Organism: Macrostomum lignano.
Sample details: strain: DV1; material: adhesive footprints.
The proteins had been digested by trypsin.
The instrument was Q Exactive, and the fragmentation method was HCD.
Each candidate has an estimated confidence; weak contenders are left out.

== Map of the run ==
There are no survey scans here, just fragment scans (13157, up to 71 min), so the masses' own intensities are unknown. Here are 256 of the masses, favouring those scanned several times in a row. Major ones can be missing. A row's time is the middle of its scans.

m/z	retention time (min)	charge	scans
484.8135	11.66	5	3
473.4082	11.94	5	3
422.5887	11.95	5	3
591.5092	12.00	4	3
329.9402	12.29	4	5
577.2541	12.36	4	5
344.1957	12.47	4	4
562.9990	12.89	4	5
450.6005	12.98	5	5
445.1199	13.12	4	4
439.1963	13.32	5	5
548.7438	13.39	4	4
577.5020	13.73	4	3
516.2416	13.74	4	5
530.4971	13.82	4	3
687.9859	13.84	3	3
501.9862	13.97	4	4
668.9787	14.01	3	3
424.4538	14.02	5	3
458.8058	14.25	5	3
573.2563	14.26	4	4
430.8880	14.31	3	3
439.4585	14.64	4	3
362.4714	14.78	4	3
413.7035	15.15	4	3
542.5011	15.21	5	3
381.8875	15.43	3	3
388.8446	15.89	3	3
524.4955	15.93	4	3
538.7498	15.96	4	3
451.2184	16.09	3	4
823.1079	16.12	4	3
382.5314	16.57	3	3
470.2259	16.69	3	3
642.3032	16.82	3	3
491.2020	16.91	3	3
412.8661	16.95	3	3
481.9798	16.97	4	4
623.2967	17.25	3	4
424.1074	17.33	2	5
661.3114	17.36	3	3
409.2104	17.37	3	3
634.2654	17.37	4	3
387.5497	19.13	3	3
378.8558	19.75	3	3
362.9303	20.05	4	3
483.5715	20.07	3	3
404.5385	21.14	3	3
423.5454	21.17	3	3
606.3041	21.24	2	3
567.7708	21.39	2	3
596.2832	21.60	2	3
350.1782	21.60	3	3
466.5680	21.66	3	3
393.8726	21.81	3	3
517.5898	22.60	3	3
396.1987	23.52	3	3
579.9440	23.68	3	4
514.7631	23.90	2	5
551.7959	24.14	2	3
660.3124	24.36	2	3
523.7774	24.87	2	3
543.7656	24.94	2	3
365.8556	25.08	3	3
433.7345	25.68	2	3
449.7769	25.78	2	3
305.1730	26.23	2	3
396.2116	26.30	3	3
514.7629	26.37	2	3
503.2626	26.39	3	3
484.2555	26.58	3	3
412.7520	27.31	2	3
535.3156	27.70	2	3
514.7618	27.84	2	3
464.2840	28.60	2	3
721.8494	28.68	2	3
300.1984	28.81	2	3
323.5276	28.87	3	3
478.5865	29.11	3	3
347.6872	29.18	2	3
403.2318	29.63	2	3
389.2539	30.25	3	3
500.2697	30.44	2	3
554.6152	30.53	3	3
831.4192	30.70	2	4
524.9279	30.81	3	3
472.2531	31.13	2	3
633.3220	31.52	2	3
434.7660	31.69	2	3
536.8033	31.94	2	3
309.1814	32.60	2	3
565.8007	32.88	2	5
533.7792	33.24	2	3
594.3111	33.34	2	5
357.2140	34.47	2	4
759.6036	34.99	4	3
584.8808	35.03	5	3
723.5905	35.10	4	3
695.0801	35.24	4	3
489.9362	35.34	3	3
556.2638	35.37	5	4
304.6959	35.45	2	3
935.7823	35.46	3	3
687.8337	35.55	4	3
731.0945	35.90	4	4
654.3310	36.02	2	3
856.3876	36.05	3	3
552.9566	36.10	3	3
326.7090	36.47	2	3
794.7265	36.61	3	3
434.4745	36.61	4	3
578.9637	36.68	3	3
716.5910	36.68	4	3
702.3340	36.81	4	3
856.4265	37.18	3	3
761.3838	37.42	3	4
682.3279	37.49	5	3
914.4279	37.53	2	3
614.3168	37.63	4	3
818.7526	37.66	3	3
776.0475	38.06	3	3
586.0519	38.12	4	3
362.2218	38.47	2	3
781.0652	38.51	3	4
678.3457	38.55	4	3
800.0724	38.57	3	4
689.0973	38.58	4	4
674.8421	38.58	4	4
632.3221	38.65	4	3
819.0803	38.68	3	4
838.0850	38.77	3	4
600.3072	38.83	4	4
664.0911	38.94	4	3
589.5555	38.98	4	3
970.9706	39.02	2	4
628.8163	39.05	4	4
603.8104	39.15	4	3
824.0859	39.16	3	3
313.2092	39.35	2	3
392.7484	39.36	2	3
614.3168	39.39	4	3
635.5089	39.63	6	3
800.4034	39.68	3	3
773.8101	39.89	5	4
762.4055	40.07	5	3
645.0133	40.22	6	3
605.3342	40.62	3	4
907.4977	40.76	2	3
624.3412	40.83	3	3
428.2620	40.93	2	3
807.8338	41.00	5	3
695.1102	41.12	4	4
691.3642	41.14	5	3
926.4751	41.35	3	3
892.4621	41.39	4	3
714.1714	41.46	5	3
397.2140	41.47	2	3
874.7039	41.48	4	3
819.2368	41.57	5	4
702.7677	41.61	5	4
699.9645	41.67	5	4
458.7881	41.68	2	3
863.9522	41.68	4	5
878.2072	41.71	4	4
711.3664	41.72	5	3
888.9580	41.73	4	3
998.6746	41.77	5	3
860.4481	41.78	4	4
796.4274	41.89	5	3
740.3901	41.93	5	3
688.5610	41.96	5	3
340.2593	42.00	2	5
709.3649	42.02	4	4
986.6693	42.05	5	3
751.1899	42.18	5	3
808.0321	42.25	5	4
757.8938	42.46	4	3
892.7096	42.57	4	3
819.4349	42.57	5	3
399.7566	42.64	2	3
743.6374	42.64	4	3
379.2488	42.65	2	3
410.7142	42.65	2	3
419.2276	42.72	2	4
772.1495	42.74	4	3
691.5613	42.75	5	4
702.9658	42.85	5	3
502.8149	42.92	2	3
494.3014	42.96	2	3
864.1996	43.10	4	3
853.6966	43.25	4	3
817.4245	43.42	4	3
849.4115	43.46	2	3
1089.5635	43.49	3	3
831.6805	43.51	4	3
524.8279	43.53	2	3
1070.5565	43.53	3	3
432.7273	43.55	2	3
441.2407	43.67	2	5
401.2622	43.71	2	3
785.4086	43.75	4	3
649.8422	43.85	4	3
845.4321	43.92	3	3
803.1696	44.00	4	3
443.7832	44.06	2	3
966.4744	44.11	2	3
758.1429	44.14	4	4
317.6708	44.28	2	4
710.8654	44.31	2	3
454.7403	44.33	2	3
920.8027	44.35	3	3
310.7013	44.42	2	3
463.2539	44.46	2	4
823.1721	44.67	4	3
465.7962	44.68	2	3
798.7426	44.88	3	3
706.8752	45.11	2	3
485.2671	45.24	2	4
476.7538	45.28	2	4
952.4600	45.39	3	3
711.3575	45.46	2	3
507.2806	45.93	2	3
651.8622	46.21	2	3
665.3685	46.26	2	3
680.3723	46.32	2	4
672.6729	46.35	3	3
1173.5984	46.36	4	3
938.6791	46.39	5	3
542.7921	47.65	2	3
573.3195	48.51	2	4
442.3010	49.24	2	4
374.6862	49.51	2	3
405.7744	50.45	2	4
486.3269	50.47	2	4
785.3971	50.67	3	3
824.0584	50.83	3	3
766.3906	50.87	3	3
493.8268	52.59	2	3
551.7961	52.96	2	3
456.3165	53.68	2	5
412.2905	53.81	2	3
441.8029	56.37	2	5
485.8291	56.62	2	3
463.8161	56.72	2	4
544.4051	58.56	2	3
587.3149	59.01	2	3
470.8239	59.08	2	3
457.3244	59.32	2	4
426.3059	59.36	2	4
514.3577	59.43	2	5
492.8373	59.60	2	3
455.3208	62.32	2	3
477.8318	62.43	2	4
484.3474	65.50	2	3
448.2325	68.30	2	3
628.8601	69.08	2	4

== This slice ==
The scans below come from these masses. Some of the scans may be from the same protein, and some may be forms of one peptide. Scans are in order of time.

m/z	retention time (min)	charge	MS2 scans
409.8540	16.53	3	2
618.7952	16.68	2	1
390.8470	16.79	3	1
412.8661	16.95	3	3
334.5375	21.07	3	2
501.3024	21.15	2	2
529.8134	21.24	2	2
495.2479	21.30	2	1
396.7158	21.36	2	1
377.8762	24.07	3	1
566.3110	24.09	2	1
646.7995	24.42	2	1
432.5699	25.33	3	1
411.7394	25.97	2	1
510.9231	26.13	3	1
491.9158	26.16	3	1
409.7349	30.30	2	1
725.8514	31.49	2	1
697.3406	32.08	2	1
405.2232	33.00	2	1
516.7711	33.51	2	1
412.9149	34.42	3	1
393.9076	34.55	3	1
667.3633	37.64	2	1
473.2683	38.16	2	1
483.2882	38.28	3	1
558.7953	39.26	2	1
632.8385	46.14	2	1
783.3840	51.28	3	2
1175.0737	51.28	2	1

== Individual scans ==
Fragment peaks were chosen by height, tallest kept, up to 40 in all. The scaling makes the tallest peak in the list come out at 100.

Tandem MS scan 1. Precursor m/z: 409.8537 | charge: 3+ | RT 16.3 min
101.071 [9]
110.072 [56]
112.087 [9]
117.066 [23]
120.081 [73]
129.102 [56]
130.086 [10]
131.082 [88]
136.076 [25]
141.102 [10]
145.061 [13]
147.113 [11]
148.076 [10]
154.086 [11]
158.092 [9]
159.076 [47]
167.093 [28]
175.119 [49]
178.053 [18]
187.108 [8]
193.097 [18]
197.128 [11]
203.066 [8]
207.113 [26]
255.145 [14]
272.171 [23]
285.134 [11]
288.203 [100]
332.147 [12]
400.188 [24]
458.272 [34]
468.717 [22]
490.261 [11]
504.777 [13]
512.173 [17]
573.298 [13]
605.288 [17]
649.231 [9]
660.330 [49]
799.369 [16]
ID: GSFHH[Carbamidomethyl]DSDLR
Chance of being right: 0.75
Close rivals: -
Annotated peaks: 288.20 -> y2, 120.08 -> immonium F, 110.07 -> immonium H, 175.12 -> y1, 400.19 -> y6 2+, 117.07 -> a2, 468.72 -> y7 2+, 512.17 -> internal H[Carbamidomethyl]DSD, 605.29 -> y5, 799.37 -> y6, 145.06 -> b2, 332.15 -> internal HH[Carbamidomethyl], 490.26 -> y4, 285.13 -> internal FH, 112.09 -> immonium R-NH3, 158.09 -> y1-NH3, 203.07 -> internal DS

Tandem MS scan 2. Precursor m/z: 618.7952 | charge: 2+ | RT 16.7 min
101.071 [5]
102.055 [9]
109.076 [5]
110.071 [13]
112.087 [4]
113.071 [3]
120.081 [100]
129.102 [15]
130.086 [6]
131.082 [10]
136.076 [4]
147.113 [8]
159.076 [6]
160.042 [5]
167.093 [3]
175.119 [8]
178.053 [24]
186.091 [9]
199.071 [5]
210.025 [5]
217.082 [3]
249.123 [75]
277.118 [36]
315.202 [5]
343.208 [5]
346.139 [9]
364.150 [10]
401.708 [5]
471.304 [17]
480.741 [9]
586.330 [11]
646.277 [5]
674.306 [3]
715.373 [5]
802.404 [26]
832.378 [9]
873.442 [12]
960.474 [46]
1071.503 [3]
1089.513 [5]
ID: FESASEDRPAK
Chance of being right: 0.99
Close rivals: -
Annotated peaks: 120.08 -> immonium F, 249.12 -> a2, 960.47 -> y9, 277.12 -> b2, 802.40 -> y7, 471.30 -> y4, 129.10 -> y1-H2O, 873.44 -> y8, 586.33 -> y5, 364.15 -> b3, 131.08 -> internal SA-CO, 346.14 -> b3-H2O, 102.06 -> immonium E, 480.74 -> y9 2+, 147.11 -> y1, 159.08 -> internal SA, 130.09 -> y1-NH3, 401.71 -> y7 2+, 715.37 -> y6, 199.07 -> internal ES-H2O, 1089.51 -> y10, 315.20 -> y3, 112.09 -> immonium R-NH3, 217.08 -> internal ES, 1071.50 -> y10-H2O

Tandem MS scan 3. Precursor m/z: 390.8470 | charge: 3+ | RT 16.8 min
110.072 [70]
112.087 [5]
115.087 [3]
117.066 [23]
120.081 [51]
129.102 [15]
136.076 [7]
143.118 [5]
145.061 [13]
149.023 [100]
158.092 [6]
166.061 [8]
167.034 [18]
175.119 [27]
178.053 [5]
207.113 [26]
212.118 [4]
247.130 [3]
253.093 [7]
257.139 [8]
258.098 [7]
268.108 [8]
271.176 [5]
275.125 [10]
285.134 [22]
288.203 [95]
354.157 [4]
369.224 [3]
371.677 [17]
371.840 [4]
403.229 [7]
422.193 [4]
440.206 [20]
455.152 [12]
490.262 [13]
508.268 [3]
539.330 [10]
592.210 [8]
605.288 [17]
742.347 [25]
ID: GSFHHDSDLR
Chance of being right: 0.99
Close rivals: -
Annotated peaks: 288.20 -> y2, 110.07 -> immonium H, 120.08 -> immonium F, 175.12 -> y1, 742.35 -> y6, 117.07 -> a2, 285.13 -> internal FH, 440.21 -> y7 2+, 605.29 -> y5, 371.68 -> y6 2+, 490.26 -> y4, 145.06 -> b2, 455.15 -> internal HDSD, 275.13 -> internal HH, 257.14 -> internal FH-CO, 403.23 -> y3, 253.09 -> internal HD, 158.09 -> y1-NH3, 271.18 -> y2-NH3, 112.09 -> immonium R-NH3, 371.84 -> y9 3+, 422.19 -> internal FHH, 247.13 -> internal HH-CO

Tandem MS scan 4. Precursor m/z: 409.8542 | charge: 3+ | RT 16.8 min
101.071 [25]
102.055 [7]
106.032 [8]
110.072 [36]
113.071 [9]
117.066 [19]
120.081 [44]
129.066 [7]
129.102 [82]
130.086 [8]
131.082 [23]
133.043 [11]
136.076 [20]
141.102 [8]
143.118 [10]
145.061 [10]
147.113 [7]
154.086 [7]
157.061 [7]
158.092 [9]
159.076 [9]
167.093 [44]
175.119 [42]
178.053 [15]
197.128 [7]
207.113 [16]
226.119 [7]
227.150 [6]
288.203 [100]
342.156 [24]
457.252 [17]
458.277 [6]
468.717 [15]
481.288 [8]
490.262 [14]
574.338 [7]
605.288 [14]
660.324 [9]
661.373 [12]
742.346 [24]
Against scan 3, the neutral mass is about 57.02 Da heavier. Recurring here: that scan's b2, y1, y2, y4, y5 and y6. Shifted by that mass, divided by the ion's charge: that scan's y7 2+ to 468.72.
ID: GSFH[Carbamidomethyl]HDSDLR
Chance of being right: 0.85
Close rivals: -
Annotated peaks: 288.20 -> y2, 120.08 -> immonium F, 175.12 -> y1, 110.07 -> immonium H, 742.35 -> y6, 342.16 -> internal FH[Carbamidomethyl], 117.07 -> a2, 468.72 -> y7 2+, 490.26 -> y4, 605.29 -> y5, 145.06 -> b2, 158.09 -> y1-NH3

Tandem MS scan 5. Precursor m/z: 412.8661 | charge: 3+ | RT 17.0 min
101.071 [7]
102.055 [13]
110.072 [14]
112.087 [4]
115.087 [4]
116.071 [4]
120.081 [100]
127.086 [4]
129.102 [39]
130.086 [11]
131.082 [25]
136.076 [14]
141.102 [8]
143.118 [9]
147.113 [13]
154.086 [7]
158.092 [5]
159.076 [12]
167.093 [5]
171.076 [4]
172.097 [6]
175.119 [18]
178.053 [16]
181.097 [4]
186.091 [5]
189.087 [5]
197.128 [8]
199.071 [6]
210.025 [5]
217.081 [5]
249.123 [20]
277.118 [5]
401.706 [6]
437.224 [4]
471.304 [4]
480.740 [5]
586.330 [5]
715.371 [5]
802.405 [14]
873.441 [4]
Same neutral mass as scan 2, in a different charge state and at about the same time. Shared peaks include scan 2's y1, y4, y5, y6, y7, y7 2+, y8 and y9 2+.
ID: FESASEDRPAK
Chance of being right: 0.99
Close rivals: -
Annotated peaks: 120.08 -> immonium F, 129.10 -> y1-H2O, 131.08 -> internal SA-CO, 249.12 -> a2, 802.41 -> y7, 147.11 -> y1, 102.06 -> immonium E, 159.08 -> internal SA, 130.09 -> y1-NH3, 401.71 -> y7 2+, 199.07 -> internal ES-H2O, 715.37 -> y6, 189.09 -> internal ES-CO, 277.12 -> b2, 217.08 -> internal ES, 586.33 -> y5, 480.74 -> y9 2+, 112.09 -> immonium R-NH3, 471.30 -> y4, 437.22 -> y8 2+, 873.44 -> y8

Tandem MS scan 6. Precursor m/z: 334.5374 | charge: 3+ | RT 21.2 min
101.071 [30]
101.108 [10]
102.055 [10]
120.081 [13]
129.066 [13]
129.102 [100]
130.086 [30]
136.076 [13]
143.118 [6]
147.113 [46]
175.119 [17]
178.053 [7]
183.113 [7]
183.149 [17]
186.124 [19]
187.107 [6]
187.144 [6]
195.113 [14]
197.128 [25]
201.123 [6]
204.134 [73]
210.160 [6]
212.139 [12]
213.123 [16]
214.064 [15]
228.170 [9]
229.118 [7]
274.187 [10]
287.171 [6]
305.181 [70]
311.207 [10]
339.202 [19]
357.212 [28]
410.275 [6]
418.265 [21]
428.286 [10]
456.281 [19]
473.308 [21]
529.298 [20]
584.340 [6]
ID: KVEVQITGK
Chance of being right: 0.99
Close rivals: -
Annotated peaks: 129.10 -> y1-H2O, 204.13 -> y2, 305.18 -> y3, 147.11 -> y1, 130.09 -> y1-NH3, 101.07 -> immonium Q, 357.21 -> b3, 418.27 -> y4, 529.30 -> y5-NH3, 339.20 -> b3-H2O, 456.28 -> b4, 186.12 -> y2-H2O, 428.29 -> a4, 101.11 -> a1, 102.06 -> immonium E, 228.17 -> b2, 229.12 -> internal VE, 210.16 -> b2-H2O, 287.17 -> y3-H2O, 584.34 -> b5, 187.11 -> y2-NH3, 201.12 -> y4-NH3 2+

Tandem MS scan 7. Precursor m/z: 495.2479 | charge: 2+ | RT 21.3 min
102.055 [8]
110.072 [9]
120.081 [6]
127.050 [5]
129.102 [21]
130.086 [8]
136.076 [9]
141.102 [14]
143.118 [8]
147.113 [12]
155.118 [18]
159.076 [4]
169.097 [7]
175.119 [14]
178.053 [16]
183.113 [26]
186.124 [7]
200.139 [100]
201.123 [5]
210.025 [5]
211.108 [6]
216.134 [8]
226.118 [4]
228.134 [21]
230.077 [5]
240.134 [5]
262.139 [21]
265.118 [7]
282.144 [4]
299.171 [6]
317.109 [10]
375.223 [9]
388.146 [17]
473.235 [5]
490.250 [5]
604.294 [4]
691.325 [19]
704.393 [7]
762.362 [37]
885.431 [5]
ID: NLASNDIDK
Chance of being right: 0.99
Close rivals: -
Annotated peaks: 200.14 -> a2, 762.36 -> y7, 129.10 -> y1-H2O, 228.13 -> b2, 262.14 -> y2, 691.33 -> y6, 388.15 -> internal ASND, 147.11 -> y1, 317.11 -> internal SND, 375.22 -> y3, 130.09 -> y1-NH3, 299.17 -> b3, 211.11 -> b2-NH3, 490.25 -> y4, 230.08 -> internal ND, 159.08 -> internal AS, 282.14 -> b3-NH3, 604.29 -> y5

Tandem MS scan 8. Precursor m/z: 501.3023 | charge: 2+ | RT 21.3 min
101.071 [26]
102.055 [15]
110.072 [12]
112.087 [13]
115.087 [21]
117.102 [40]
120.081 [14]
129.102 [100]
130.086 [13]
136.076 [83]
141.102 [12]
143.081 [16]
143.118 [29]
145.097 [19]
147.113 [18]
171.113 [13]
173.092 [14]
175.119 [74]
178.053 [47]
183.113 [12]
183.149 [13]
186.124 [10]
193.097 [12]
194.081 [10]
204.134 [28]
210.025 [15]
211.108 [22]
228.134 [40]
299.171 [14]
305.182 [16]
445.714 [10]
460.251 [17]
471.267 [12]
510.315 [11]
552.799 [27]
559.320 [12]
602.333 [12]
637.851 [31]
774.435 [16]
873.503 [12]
Same neutral mass as scan 6, in a different charge state and at about the same time. Shared peaks include that scan's y1, y2 and y3.
ID: KVEVQITGK
Chance of being right: 0.90
Close rivals: -
Annotated peaks: 129.10 -> y1-H2O, 204.13 -> y2, 101.07 -> immonium Q, 147.11 -> y1, 774.44 -> y7, 305.18 -> y3, 102.06 -> immonium E, 130.09 -> y1-NH3, 873.50 -> y8, 186.12 -> y2-H2O

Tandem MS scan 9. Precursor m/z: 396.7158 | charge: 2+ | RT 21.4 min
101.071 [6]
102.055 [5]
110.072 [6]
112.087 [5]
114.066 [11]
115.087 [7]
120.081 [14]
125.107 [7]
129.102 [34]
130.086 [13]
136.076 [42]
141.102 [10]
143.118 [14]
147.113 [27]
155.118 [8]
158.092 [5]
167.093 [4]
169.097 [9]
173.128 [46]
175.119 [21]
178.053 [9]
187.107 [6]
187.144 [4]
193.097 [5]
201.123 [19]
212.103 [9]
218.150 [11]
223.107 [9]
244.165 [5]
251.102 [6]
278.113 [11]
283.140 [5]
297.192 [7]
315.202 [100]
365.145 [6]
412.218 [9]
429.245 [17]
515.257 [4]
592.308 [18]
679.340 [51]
ID: LSYNPAK
Chance of being right: 0.98
Close rivals: -
Annotated peaks: 315.20 -> y3, 679.34 -> y6, 173.13 -> a2, 136.08 -> immonium Y, 129.10 -> y1-H2O, 147.11 -> y1, 201.12 -> b2, 592.31 -> y5, 429.25 -> y4, 130.09 -> y1-NH3, 278.11 -> internal YN, 218.15 -> y2, 141.10 -> internal PA-CO, 169.10 -> internal PA, 223.11 -> internal SY-CO, 212.10 -> internal NP, 412.22 -> y4-NH3, 297.19 -> y3-H2O, 251.10 -> internal SY, 365.15 -> internal SYN, 283.14 -> internal NPA

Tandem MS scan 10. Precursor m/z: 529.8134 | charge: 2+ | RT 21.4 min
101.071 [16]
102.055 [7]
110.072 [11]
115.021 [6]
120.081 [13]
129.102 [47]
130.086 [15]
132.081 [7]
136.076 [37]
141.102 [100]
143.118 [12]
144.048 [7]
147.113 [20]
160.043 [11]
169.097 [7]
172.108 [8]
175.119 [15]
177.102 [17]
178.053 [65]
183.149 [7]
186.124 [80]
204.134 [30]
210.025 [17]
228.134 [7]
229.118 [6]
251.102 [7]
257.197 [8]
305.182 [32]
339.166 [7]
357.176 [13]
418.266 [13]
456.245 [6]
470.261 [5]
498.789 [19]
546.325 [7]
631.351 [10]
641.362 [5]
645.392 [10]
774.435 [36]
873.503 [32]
Compared with scan 6, this peptide measures about 57.02 Da heavier. The peaks in common include that scan's y1, y2, y3 and y4. Moved by the same mass: scan 6's b5 to 641.36.
ID: [Carbamidomethyl]-KVEVQITGK
Chance of being right: 0.75
Close rivals: K[Carbamidomethyl]VEVQITGK - 0.10
Same sequence; the site is what is uncertain.
Annotated peaks under the best match: 186.12 -> b1, 129.10 -> y1-H2O, 774.44 -> y7, 305.18 -> y3, 873.50 -> y8, 204.13 -> y2, 147.11 -> y1, 101.07 -> immonium Q, 130.09 -> y1-NH3, 357.18 -> internal EVQ, 418.27 -> y4, 645.39 -> y6, 257.20 -> a2, 339.17 -> internal EVQ-H2O, 546.33 -> y5, 102.06 -> immonium E, 456.25 -> internal VEVQ, 641.36 -> b5, 470.26 -> internal EVQI

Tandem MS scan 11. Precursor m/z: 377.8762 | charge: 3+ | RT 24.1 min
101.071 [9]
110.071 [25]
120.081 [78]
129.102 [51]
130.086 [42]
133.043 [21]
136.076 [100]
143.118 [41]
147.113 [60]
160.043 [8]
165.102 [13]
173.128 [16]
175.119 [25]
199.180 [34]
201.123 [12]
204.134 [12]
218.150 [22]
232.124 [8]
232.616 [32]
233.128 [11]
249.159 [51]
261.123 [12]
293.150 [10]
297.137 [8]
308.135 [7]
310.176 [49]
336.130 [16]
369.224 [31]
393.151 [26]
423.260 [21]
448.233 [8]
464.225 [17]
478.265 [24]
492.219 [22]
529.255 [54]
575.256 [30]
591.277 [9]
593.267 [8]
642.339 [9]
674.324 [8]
ID: QSHGVTVLYK
Chance of being right: 0.90
Close rivals: -
Annotated peaks: 136.08 -> immonium Y, 147.11 -> y1, 129.10 -> y1-H2O, 310.18 -> y2, 130.09 -> y1-NH3, 393.15 -> b4-NH3, 110.07 -> immonium H, 492.22 -> b5-NH3, 423.26 -> y3, 336.13 -> b3-NH3, 293.15 -> y2-NH3, 101.07 -> a1, 297.14 -> b6-NH3 2+, 593.27 -> b6-NH3

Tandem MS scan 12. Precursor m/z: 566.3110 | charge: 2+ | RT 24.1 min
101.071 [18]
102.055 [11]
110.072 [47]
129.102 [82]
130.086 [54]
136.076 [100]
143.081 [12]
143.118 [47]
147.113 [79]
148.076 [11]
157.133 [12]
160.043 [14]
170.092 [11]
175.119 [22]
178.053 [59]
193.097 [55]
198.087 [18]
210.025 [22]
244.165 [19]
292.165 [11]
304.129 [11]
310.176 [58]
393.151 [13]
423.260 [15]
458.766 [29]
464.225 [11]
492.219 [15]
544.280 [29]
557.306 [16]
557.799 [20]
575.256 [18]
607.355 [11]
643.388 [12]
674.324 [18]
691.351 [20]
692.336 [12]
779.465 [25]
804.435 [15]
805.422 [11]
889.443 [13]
Same neutral mass as scan 11, at another charge and at about the same time. The peaks in common include scan 11's y1, y2 and y3.
ID: QSHGVTVLYK
Chance of being right: 0.99
Close rivals: -
Annotated peaks: 136.08 -> immonium Y, 129.10 -> y1-H2O, 147.11 -> y1, 310.18 -> y2, 130.09 -> y1-NH3, 110.07 -> immonium H, 458.77 -> y8 2+, 779.47 -> y7, 557.80 -> p-NH3 2+, 691.35 -> b7-H2O, 198.09 -> b2-H2O, 101.07 -> a1, 557.31 -> p-H2O 2+, 492.22 -> b5-NH3, 423.26 -> y3, 804.44 -> b8-H2O, 393.15 -> b4-NH3, 692.34 -> b7-NH3, 805.42 -> b8-NH3, 292.17 -> y2-H2O

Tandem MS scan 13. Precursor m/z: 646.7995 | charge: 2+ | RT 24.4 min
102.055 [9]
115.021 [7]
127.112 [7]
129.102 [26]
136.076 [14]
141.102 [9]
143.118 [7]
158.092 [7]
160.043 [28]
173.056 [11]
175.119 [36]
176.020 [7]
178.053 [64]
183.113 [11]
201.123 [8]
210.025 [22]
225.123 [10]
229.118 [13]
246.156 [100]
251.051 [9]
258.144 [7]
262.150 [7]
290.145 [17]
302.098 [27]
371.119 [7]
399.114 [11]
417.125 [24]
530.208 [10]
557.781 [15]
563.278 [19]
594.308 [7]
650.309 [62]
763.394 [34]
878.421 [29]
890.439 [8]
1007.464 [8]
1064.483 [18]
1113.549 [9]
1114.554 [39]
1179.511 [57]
ID: IN[Deamidated]GEDLSTTDAR
Chance of being right: 0.99
Close rivals: -
Annotated peaks: 246.16 -> y2, 650.31 -> y6, 1179.51 -> y11, 175.12 -> y1, 763.39 -> y7, 878.42 -> y8, 302.10 -> internal N[Deamidated]GE, 417.13 -> internal N[Deamidated]GED, 563.28 -> y5, 1064.48 -> y10, 229.12 -> b2, 173.06 -> internal N[Deamidated]G, 530.21 -> b5, 102.06 -> immonium E, 201.12 -> a2, 1007.46 -> y9, 158.09 -> y1-NH3, 258.14 -> a3

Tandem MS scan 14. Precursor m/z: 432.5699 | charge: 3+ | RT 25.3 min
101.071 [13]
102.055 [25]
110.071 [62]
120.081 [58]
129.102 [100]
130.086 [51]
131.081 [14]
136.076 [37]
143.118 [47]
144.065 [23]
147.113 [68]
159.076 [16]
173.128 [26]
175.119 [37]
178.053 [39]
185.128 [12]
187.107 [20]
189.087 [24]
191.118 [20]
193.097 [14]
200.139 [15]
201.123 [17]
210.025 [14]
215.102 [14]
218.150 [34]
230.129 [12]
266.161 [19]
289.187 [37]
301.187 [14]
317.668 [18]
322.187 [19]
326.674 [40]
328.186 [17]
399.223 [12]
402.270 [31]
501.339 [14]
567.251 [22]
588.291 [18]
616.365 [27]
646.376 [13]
ID: HKN[Deamidated]GEIDVLAAK
Chance of being right: 0.95
Close rivals: -
Annotated peaks: 129.10 -> y1-H2O, 147.11 -> y1, 110.07 -> immonium H, 130.09 -> y1-NH3, 289.19 -> y3, 218.15 -> y2, 402.27 -> y4, 616.37 -> y6, 102.06 -> immonium E, 567.25 -> b5, 266.16 -> b2, 201.12 -> y2-NH3, 328.19 -> internal IDV, 200.14 -> y2-H2O, 501.34 -> y5, 399.22 -> internal DVLA

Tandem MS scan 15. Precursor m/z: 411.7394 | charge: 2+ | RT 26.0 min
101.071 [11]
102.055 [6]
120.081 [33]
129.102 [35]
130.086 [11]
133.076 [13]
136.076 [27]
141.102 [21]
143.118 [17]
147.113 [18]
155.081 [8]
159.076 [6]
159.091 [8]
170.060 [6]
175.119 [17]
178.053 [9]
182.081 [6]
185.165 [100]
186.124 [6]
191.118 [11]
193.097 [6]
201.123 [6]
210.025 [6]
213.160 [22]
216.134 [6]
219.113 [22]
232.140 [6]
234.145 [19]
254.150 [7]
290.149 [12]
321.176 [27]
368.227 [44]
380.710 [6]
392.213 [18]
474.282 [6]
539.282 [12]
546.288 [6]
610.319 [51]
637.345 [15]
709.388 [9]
ID: LVAFASSK
Chance of being right: 0.99
Close rivals: -
Annotated peaks: 185.17 -> a2, 610.32 -> y6, 129.10 -> y1-H2O, 120.08 -> immonium F, 321.18 -> y3, 213.16 -> b2, 219.11 -> internal AF, 234.15 -> y2, 147.11 -> y1, 392.21 -> y4, 539.28 -> y5, 290.15 -> internal AFA, 191.12 -> internal AF-CO, 130.09 -> y1-NH3, 709.39 -> y7, 216.13 -> y2-H2O, 159.08 -> internal AS

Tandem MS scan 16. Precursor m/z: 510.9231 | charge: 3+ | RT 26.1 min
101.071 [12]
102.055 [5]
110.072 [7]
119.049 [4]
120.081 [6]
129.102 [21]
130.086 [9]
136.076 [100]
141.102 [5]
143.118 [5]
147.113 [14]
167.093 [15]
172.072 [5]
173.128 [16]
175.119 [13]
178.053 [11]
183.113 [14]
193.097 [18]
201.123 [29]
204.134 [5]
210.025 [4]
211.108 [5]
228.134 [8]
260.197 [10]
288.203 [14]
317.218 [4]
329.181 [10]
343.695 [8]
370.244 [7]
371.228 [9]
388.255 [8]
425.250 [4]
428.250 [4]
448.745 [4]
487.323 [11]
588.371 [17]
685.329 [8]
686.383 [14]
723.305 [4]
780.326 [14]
ID: [Carbamidomethyl]-LEHNDGGYTVQLK
Chance of being right: 0.45
Close rivals: LEH[Carbamidomethyl]NDGGYTVQLK - 0.20
Same sequence; the site is what is uncertain.
Annotated peaks under the best match: 136.08 -> immonium Y, 201.12 -> internal TV, 129.10 -> y1-H2O, 588.37 -> y5, 173.13 -> internal TV-CO, 147.11 -> y1, 780.33 -> b7, 183.11 -> internal TV-H2O, 101.07 -> immonium Q, 487.32 -> y4, 329.18 -> internal TVQ, 260.20 -> y2, 130.09 -> y1-NH3, 371.23 -> y3-NH3, 228.13 -> internal VQ, 388.26 -> y3, 370.24 -> y3-H2O, 110.07 -> immonium H, 102.06 -> immonium E, 143.12 -> a1, 723.31 -> b6

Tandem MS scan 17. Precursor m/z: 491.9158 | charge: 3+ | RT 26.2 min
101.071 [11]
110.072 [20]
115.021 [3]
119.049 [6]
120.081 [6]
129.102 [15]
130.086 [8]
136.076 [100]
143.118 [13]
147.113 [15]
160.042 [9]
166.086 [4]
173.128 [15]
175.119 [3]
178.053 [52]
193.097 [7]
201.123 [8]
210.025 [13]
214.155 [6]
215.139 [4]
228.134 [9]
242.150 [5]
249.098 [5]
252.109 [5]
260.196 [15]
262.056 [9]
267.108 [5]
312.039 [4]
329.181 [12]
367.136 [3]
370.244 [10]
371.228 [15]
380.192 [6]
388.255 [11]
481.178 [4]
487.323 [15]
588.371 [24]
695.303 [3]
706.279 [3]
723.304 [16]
ID: LEHNDGGYTVQLK
Chance of being right: 0.99
Close rivals: -
Annotated peaks: 136.08 -> immonium Y, 588.37 -> y5, 110.07 -> immonium H, 723.30 -> b7, 129.10 -> y1-H2O, 147.11 -> y1, 487.32 -> y4, 371.23 -> y3-NH3, 260.20 -> y2, 173.13 -> internal TV-CO, 329.18 -> internal TVQ, 101.07 -> immonium Q, 388.26 -> y3, 370.24 -> y3-H2O, 228.13 -> internal VQ, 130.09 -> y1-NH3, 201.12 -> internal TV, 214.16 -> internal QL-CO, 380.19 -> b3, 252.11 -> internal HN, 242.15 -> internal QL, 267.11 -> internal EH, 249.10 -> internal EH-H2O, 215.14 -> a2, 367.14 -> internal HND, 706.28 -> b7-NH3

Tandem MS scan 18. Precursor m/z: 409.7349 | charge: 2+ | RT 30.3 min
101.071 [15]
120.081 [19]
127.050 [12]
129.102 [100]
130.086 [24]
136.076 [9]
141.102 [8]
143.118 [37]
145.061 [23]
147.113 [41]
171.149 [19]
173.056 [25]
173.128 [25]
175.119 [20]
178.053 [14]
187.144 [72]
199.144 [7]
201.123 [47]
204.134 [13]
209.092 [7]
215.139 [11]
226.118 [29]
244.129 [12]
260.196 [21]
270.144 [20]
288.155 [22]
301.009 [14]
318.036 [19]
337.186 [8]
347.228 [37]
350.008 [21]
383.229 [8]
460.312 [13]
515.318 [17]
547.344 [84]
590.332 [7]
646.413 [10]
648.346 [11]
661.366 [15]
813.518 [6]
ID: DGVSLSLK
Chance of being right: 0.99
Close rivals: -
Annotated peaks: 129.10 -> y1-H2O, 547.34 -> y5, 147.11 -> y1, 347.23 -> y3, 173.06 -> b2, 130.09 -> y1-NH3, 145.06 -> a2, 288.16 -> internal SLS, 260.20 -> y2, 270.14 -> internal SLS-H2O, 460.31 -> y4, 244.13 -> a3, 646.41 -> y6

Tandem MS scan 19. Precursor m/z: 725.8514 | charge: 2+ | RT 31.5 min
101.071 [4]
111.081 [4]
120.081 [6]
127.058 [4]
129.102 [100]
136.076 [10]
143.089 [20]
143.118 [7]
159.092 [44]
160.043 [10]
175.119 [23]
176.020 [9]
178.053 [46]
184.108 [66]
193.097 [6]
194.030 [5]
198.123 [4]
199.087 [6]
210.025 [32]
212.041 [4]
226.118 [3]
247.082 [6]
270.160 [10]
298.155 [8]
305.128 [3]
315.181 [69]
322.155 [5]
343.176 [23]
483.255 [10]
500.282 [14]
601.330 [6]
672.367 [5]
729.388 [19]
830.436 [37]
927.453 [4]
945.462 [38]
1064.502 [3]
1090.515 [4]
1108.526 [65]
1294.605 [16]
ID: [Carbamidomethyl]-VWYDTGATPVER
Chance of being right: 0.80
Close rivals: -
Annotated peaks: 129.10 -> a1, 315.18 -> a2, 1108.53 -> y10, 159.09 -> immonium W, 945.46 -> y9, 830.44 -> y8, 175.12 -> y1, 343.18 -> b2, 729.39 -> y7, 1294.61 -> y11, 500.28 -> y4, 483.26 -> y4-NH3, 136.08 -> immonium Y, 601.33 -> y5, 672.37 -> y6, 1090.52 -> y10-H2O, 927.45 -> y9-H2O

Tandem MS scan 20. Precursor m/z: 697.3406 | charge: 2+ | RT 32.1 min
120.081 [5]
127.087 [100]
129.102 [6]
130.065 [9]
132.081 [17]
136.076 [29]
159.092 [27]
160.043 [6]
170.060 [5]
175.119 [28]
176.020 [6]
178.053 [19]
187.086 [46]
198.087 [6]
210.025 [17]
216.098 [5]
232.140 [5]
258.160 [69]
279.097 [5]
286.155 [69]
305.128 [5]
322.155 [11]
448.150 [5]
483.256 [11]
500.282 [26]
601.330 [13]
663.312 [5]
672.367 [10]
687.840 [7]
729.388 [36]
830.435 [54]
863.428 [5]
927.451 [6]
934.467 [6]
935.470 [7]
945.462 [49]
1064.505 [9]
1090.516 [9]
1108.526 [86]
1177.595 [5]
ID: VWYDTGATPVER
Chance of being right: 0.99
Close rivals: -
Annotated peaks: 1108.53 -> y10, 286.16 -> b2, 258.16 -> a2, 830.44 -> y8, 945.46 -> y9, 729.39 -> y7, 136.08 -> immonium Y, 175.12 -> y1, 159.09 -> immonium W, 500.28 -> y4, 601.33 -> y5, 483.26 -> y4-NH3, 672.37 -> y6, 1090.52 -> b10, 927.45 -> y9-H2O, 279.10 -> internal YD

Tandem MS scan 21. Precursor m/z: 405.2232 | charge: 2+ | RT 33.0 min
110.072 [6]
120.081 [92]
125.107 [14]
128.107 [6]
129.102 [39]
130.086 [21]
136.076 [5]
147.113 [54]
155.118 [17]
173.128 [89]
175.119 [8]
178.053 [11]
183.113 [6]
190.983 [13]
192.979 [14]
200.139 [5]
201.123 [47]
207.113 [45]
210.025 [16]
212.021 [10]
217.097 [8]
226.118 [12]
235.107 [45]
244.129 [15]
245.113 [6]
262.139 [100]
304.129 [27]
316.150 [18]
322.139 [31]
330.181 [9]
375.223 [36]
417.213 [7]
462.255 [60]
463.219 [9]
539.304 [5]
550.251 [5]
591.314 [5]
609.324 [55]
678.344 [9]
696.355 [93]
ID: LSFSLDK
Chance of being right: 0.99
Close rivals: -
Annotated peaks: 262.14 -> y2, 696.36 -> y6, 120.08 -> immonium F, 173.13 -> a2, 462.26 -> y4, 609.32 -> y5, 147.11 -> y1, 201.12 -> b2, 235.11 -> internal SF, 207.11 -> internal SF-CO, 129.10 -> y1-H2O, 375.22 -> y3, 322.14 -> internal SFS, 304.13 -> internal SFS-H2O, 130.09 -> y1-NH3, 316.15 -> internal SLD, 244.13 -> y2-H2O, 330.18 -> b3-H2O, 463.22 -> internal FSLD, 678.34 -> y6-H2O, 217.10 -> internal SF-H2O, 417.21 -> b4-H2O, 245.11 -> y2-NH3, 183.11 -> b2-H2O, 591.31 -> y5-H2O

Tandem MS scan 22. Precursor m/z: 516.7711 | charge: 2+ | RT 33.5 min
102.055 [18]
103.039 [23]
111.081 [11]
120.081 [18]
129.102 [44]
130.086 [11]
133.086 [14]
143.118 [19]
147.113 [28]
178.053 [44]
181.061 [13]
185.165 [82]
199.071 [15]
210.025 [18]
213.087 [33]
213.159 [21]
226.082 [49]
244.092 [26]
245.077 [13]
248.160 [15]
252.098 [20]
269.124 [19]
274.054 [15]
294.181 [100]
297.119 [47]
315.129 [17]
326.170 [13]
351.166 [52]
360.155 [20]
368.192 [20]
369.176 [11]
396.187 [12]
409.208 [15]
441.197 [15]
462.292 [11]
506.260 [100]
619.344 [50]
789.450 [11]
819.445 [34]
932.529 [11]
ID: ENAVLPDFK
Chance of being right: 0.99
Close rivals: -
Annotated peaks: 506.26 -> y4, 294.18 -> y2, 185.17 -> internal VL-CO, 619.34 -> y5, 226.08 -> b2-H2O, 297.12 -> b3-H2O, 129.10 -> y1-H2O, 213.09 -> internal PD, 147.11 -> y1, 244.09 -> b2, 213.16 -> internal VL, 360.16 -> internal PDF, 120.08 -> immonium F, 102.06 -> a1, 315.13 -> b3, 409.21 -> y3, 326.17 -> internal LPD, 396.19 -> b4-H2O, 130.09 -> y1-NH3, 789.45 -> y7

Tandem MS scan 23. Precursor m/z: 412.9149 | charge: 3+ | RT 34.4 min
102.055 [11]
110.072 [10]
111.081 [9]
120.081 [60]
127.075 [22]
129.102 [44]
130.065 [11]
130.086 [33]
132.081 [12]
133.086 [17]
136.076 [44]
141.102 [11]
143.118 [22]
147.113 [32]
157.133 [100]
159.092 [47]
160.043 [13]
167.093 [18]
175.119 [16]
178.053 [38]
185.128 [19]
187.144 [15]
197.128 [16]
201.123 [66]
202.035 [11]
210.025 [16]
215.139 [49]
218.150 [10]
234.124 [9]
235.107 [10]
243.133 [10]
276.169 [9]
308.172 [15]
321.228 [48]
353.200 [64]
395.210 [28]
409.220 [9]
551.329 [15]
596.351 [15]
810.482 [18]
ID: AIELTIH[Carbamidomethyl]LAAK
Chance of being right: 0.70
Close rivals: -
Annotated peaks: 157.13 -> a2, 201.12 -> y2-NH3, 129.10 -> y1-H2O, 130.09 -> y1-NH3, 147.11 -> y1, 185.13 -> b2, 810.48 -> y7, 596.35 -> y5, 102.06 -> immonium E, 110.07 -> immonium H, 218.15 -> y2, 409.22 -> internal TIH[Carbamidomethyl]

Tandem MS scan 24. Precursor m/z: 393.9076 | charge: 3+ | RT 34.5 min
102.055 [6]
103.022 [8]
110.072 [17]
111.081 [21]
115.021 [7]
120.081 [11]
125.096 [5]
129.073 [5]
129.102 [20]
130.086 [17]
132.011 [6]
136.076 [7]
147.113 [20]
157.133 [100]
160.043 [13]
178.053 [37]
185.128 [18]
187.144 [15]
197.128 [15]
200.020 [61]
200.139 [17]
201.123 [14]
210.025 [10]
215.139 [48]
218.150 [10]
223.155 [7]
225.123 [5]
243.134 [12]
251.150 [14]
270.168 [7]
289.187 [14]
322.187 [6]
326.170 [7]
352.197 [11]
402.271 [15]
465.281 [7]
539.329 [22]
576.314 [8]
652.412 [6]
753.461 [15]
ID: AIELTIHLAAK
Chance of being right: 0.99
Close rivals: -
Annotated peaks: 157.13 -> a2, 215.14 -> internal LT, 539.33 -> y5, 147.11 -> y1, 129.10 -> y1-H2O, 185.13 -> b2, 110.07 -> immonium H, 200.14 -> y2-H2O, 130.09 -> y1-NH3, 402.27 -> y4, 753.46 -> y7, 197.13 -> internal LT-H2O, 187.14 -> internal LT-CO, 251.15 -> internal IH, 201.12 -> y2-NH3, 289.19 -> y3, 243.13 -> internal IE, 352.20 -> internal TIH, 218.15 -> y2, 270.17 -> y5 2+, 223.16 -> internal IH-CO, 465.28 -> internal LTIH, 102.06 -> immonium E, 322.19 -> internal HLA, 652.41 -> y6, 225.12 -> internal IE-H2O

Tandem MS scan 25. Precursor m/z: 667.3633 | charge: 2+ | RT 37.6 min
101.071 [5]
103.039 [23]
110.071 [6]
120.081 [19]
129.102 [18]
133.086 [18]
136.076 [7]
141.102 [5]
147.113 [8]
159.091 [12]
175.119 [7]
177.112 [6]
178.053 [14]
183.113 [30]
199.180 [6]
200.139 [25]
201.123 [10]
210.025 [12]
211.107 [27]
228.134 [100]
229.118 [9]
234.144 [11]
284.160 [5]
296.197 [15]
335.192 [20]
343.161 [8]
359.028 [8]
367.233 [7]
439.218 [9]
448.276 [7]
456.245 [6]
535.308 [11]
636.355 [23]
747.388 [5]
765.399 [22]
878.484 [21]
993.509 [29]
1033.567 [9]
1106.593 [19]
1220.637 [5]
ID: LNLDLETSLTSK
Chance of being right: 0.99
Close rivals: -
Annotated peaks: 228.13 -> b2, 183.11 -> internal SL-H2O, 993.51 -> y9, 211.11 -> b2-NH3, 200.14 -> a2, 636.36 -> y6, 765.40 -> y7, 878.48 -> y8, 335.19 -> y3, 1106.59 -> y10, 129.10 -> y1-H2O, 234.14 -> y2, 535.31 -> y5, 201.12 -> internal SL, 439.22 -> b4-NH3, 229.12 -> internal LD, 343.16 -> internal NLD, 147.11 -> y1, 448.28 -> y4, 456.25 -> b4, 747.39 -> y7-H2O, 1220.64 -> y11

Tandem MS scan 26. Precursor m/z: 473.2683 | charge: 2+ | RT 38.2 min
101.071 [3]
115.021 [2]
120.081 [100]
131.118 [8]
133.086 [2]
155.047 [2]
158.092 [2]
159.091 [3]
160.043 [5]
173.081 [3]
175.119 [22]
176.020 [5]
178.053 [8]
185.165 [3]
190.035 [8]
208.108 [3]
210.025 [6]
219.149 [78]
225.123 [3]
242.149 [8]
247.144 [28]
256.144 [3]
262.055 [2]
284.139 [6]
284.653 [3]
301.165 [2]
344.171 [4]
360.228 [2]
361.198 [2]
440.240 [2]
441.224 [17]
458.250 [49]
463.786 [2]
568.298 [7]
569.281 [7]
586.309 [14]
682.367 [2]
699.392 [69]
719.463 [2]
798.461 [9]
ID: FVLQPWR
Chance of being right: 0.99
Close rivals: -
Annotated peaks: 120.08 -> immonium F, 219.15 -> a2, 699.39 -> y5, 458.25 -> y3, 247.14 -> b2, 175.12 -> y1, 441.22 -> y3-NH3, 586.31 -> y4, 798.46 -> y6, 242.15 -> internal LQ, 569.28 -> y4-NH3, 568.30 -> y4-H2O, 284.14 -> internal PW, 344.17 -> y2-NH3, 256.14 -> internal PW-CO, 159.09 -> immonium W, 101.07 -> immonium Q, 361.20 -> y2, 158.09 -> y1-NH3, 360.23 -> b3, 440.24 -> y3-H2O, 682.37 -> y5-NH3

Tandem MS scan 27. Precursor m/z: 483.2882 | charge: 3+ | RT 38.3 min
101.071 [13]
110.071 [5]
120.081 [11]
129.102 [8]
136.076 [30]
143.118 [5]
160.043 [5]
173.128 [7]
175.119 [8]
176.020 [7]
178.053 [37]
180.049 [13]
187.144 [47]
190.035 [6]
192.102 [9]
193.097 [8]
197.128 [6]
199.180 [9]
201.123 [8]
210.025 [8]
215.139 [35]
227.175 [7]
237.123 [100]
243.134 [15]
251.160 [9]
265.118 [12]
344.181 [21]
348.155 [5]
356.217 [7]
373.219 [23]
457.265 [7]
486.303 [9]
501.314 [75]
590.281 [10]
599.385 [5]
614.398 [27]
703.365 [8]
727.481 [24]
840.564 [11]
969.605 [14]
ID: TYTLEIILPTRK
Chance of being right: 0.99
Close rivals: -
Annotated peaks: 237.12 -> a2, 501.31 -> y4, 187.14 -> internal TL-CO, 215.14 -> internal TL, 136.08 -> immonium Y, 614.40 -> y5, 727.48 -> y6, 344.18 -> internal TLE, 243.13 -> internal LE, 969.61 -> y8, 265.12 -> b2, 840.56 -> y7, 590.28 -> b5-H2O, 199.18 -> internal II-CO, 251.16 -> y4 2+, 703.37 -> b6-H2O, 129.10 -> y1-H2O, 457.27 -> internal TLEI, 227.18 -> internal II, 356.22 -> internal LEI, 197.13 -> internal TL-H2O, 348.16 -> b3-H2O

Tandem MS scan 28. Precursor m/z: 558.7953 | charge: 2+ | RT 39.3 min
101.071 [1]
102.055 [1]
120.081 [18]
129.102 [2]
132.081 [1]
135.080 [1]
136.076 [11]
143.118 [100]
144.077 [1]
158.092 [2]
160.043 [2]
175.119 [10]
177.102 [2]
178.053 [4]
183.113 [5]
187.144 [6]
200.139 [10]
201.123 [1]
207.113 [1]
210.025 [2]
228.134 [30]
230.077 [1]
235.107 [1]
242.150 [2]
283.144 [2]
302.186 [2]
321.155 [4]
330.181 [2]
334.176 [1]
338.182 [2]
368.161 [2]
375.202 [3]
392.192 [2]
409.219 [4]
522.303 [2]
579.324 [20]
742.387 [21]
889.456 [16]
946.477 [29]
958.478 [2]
ID: [Carbamidomethyl]-LGFYGLAYR
Chance of being right: 0.85
Close rivals: -
Annotated peaks: 143.12 -> a1, 228.13 -> b2, 946.48 -> y8, 742.39 -> y6, 579.32 -> y5, 120.08 -> immonium F, 889.46 -> y7, 136.08 -> immonium Y, 200.14 -> a2, 175.12 -> y1, 409.22 -> y3, 321.16 -> y2-NH3, 375.20 -> b3, 392.19 -> y3-NH3, 158.09 -> y1-NH3, 242.15 -> internal GLA, 522.30 -> y4, 338.18 -> y2, 368.16 -> internal GFY, 207.11 -> internal AY-CO, 334.18 -> internal YGL, 235.11 -> internal AY

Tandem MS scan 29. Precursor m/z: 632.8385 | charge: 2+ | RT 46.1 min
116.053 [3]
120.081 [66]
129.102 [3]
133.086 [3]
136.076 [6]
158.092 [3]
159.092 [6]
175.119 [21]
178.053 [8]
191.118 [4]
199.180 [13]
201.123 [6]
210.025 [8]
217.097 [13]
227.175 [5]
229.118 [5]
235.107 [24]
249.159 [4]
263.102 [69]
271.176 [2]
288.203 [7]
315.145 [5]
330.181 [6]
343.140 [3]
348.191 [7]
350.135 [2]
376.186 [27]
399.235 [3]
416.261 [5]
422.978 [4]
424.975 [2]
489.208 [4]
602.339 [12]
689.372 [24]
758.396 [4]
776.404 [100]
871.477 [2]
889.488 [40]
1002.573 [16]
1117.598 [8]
ID: FDLLSSWQIR
Chance of being right: 0.99
Close rivals: -
Annotated peaks: 776.40 -> y6, 263.10 -> b2, 120.08 -> immonium F, 889.49 -> y7, 376.19 -> b3, 689.37 -> y5, 235.11 -> a2, 175.12 -> y1, 1002.57 -> y8, 199.18 -> internal LL-CO, 602.34 -> y4, 1117.60 -> y9, 288.20 -> y2, 348.19 -> a3, 201.12 -> internal LS, 159.09 -> immonium W, 315.15 -> internal WQ, 229.12 -> internal DL, 227.18 -> internal LL, 416.26 -> y3, 758.40 -> y6-H2O, 489.21 -> internal SSWQ, 158.09 -> y1-NH3, 399.24 -> y3-NH3, 271.18 -> y2-NH3, 871.48 -> y7-H2O

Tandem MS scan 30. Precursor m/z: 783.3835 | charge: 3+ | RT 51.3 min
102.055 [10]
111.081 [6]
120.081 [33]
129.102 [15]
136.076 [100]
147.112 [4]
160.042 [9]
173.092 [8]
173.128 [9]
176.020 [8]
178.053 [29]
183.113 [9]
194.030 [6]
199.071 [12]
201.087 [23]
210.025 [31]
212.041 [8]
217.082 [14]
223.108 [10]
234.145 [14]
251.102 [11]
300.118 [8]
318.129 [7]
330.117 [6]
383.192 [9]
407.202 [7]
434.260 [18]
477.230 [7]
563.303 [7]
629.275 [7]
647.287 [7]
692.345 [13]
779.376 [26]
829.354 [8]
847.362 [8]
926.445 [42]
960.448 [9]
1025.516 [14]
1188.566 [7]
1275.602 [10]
ID: EALSETSELLSYVFSEESLSK
Chance of being right: 0.99
Close rivals: -
Annotated peaks: 136.08 -> immonium Y, 926.45 -> y8, 120.08 -> immonium F, 779.38 -> y7, 201.09 -> b2, 434.26 -> y4, 129.10 -> y1-H2O, 234.15 -> y2, 1025.52 -> y9, 217.08 -> internal SE, 692.35 -> y6, 199.07 -> internal SE-H2O, 251.10 -> internal SY, 223.11 -> internal SY-CO, 1275.60 -> y11, 102.06 -> a1, 383.19 -> b4-H2O, 960.45 -> b9, 847.36 -> b8, 173.09 -> a2, 300.12 -> internal SET-H2O, 829.35 -> b8-H2O, 563.30 -> y5, 1188.57 -> y10, 318.13 -> internal SET, 147.11 -> y1

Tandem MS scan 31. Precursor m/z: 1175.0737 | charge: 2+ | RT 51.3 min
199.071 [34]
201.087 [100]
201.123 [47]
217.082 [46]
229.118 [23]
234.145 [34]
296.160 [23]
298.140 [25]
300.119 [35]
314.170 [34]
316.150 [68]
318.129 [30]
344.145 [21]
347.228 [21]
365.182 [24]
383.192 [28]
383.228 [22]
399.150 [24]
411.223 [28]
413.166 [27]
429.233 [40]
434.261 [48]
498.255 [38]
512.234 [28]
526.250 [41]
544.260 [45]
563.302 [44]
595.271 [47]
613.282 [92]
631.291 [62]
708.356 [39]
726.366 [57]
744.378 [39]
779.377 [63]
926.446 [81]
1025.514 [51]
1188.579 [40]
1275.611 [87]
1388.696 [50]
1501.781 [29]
ID: EALSETSELLSYVFSEESLSK at M+1
Chance of being right: 0.99
Close rivals: -
Annotated peaks: 201.09 -> b2, 613.28 -> b6-H2O, 1275.61 -> y11, 926.45 -> y8, 779.38 -> y7, 631.29 -> b6, 1025.51 -> y9, 1388.70 -> y12, 434.26 -> y4, 201.12 -> internal LS, 217.08 -> internal SE, 563.30 -> y5, 1188.58 -> y10, 300.12 -> internal SET-H2O, 314.17 -> b3, 234.15 -> y2, 199.07 -> internal SE-H2O, 318.13 -> internal SET, 1501.78 -> y13, 512.23 -> b5-H2O, 383.19 -> b4-H2O, 296.16 -> b3-H2O, 347.23 -> y3

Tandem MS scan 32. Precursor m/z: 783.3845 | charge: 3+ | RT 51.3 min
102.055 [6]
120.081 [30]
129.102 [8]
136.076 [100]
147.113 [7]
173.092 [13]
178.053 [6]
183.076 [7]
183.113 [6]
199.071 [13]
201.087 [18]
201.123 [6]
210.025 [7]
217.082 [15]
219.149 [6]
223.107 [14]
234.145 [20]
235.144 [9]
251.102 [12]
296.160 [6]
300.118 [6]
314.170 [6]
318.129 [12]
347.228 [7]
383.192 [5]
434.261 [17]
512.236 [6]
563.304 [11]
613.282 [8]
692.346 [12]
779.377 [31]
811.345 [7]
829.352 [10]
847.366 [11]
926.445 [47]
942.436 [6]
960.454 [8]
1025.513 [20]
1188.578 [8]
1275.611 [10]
The same precursor as scan 30 and at about the same time. Shared peaks include that scan's y4, y5, y6, y7, y8, y9, y10 and y11.
ID: EALSETSELLSYVFSEESLSK
Chance of being right: 0.99
Close rivals: -
Annotated peaks: 136.08 -> immonium Y, 926.45 -> y8, 779.38 -> y7, 120.08 -> immonium F, 234.15 -> y2, 1025.51 -> y9, 201.09 -> b2, 434.26 -> y4, 217.08 -> internal SE, 223.11 -> internal SY-CO, 199.07 -> internal SE-H2O, 173.09 -> a2, 251.10 -> internal SY, 692.35 -> y6, 318.13 -> internal SET, 847.37 -> b8, 563.30 -> y5, 1275.61 -> y11, 829.35 -> b8-H2O, 960.45 -> b9, 129.10 -> y1-H2O, 613.28 -> b6-H2O, 1188.58 -> y10, 147.11 -> y1, 347.23 -> y3, 183.08 -> b2-H2O, 201.12 -> internal LS, 300.12 -> internal SET-H2O, 102.06 -> a1, 183.11 -> internal LS-H2O, 942.44 -> b9-H2O, 314.17 -> b3, 296.16 -> b3-H2O, 512.24 -> b5-H2O, 383.19 -> b4-H2O

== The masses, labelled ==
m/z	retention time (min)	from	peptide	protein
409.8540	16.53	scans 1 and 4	GSFH[Carbamidomethyl]HDSDLR	VWFD domain-containing protein (A0A1I8GGF5)
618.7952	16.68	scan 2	FESASEDRPAK	VWFD domain-containing protein (A0A1I8GGF5)
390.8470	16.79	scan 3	GSFHHDSDLR	VWFD domain-containing protein (A0A1I8GGF5)
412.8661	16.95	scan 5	FESASEDRPAK	VWFD domain-containing protein (A0A1I8GGF5)
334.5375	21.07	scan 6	KVEVQITGK	VWFD domain-containing protein (A0A1I8GGF5)
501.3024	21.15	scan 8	KVEVQITGK	VWFD domain-containing protein (A0A1I8GGF5)
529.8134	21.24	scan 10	[Carbamidomethyl]-KVEVQITGK (site uncertain)	VWFD domain-containing protein (A0A1I8GGF5)
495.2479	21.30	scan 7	NLASNDIDK	VWFD domain-containing protein (A0A1I8GGF5)
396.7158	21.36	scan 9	LSYNPAK	VWFD domain-containing protein (A0A1I8GGF5)
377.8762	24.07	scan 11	QSHGVTVLYK	VWFD domain-containing protein (A0A1I8GGF5)
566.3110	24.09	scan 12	QSHGVTVLYK	VWFD domain-containing protein (A0A1I8GGF5)
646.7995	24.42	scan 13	IN[Deamidated]GEDLSTTDAR	VWFD domain-containing protein (A0A1I8GGF5)
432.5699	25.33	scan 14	HKN[Deamidated]GEIDVLAAK	VWFD domain-containing protein (A0A1I8GGF5)
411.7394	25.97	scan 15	LVAFASSK	VWFD domain-containing protein (A0A1I8GGF5)
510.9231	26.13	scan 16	[Carbamidomethyl]-LEHNDGGYTVQLK (only a guess)	VWFD domain-containing protein (A0A1I8GGF5), if the peptide is right
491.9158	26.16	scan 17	LEHNDGGYTVQLK	VWFD domain-containing protein (A0A1I8GGF5)
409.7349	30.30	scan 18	DGVSLSLK	VWFD domain-containing protein (A0A1I8GGF5)
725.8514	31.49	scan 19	[Carbamidomethyl]-VWYDTGATPVER (uncertain)	VWFD domain-containing protein (A0A1I8GGF5), if the peptide is right
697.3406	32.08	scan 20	VWYDTGATPVER	VWFD domain-containing protein (A0A1I8GGF5)
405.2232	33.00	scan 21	LSFSLDK	VWFD domain-containing protein (A0A1I8GGF5)
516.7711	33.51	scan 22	ENAVLPDFK	VWFD domain-containing protein (A0A1I8GGF5)
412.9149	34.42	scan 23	AIELTIH[Carbamidomethyl]LAAK (uncertain)	VWFD domain-containing protein (A0A1I8GGF5), if the peptide is right
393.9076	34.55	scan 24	AIELTIHLAAK	VWFD domain-containing protein (A0A1I8GGF5)
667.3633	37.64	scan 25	LNLDLETSLTSK	VWFD domain-containing protein (A0A1I8GGF5)
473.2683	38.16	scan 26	FVLQPWR	VWFD domain-containing protein (A0A1I8GGF5)
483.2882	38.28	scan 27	TYTLEIILPTRK	VWFD domain-containing protein (A0A1I8GGF5)
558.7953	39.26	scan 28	[Carbamidomethyl]-LGFYGLAYR	VWFD domain-containing protein (A0A1I8GGF5)
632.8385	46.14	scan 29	FDLLSSWQIR	VWFD domain-containing protein (A0A1I8GGF5)
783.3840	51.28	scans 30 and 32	EALSETSELLSYVFSEESLSK	VWFD domain-containing protein (A0A1I8GGF5)
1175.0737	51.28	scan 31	EALSETSELLSYVFSEESLSK at M+1	VWFD domain-containing protein (A0A1I8GGF5)

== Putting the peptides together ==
- Scans 2, 3, 4, 5, 6, 7, 8, 9, 10, 11, 12, 13, 14, 15, 17, 18, 20, 21, 22, 24, 25, 26, 27, 28, 29, 30, 31 and 32: 21 peptides of VWFD domain-containing protein (A0A1I8GGF5). These scans cover residues 2477-2498, 2525-2536, 2547-2555, 2562-2579, 2591-2606, 2641-2650, 2660-2671, 2702-2712, 2737-2761, 2823-2829, 2837-2844, 2853-2860, 2887-2896, 2945-2953, 3022-3030 and 3229-3261 of its 3924 residues. Scans 1, 16, 19 and 23 may belong here too.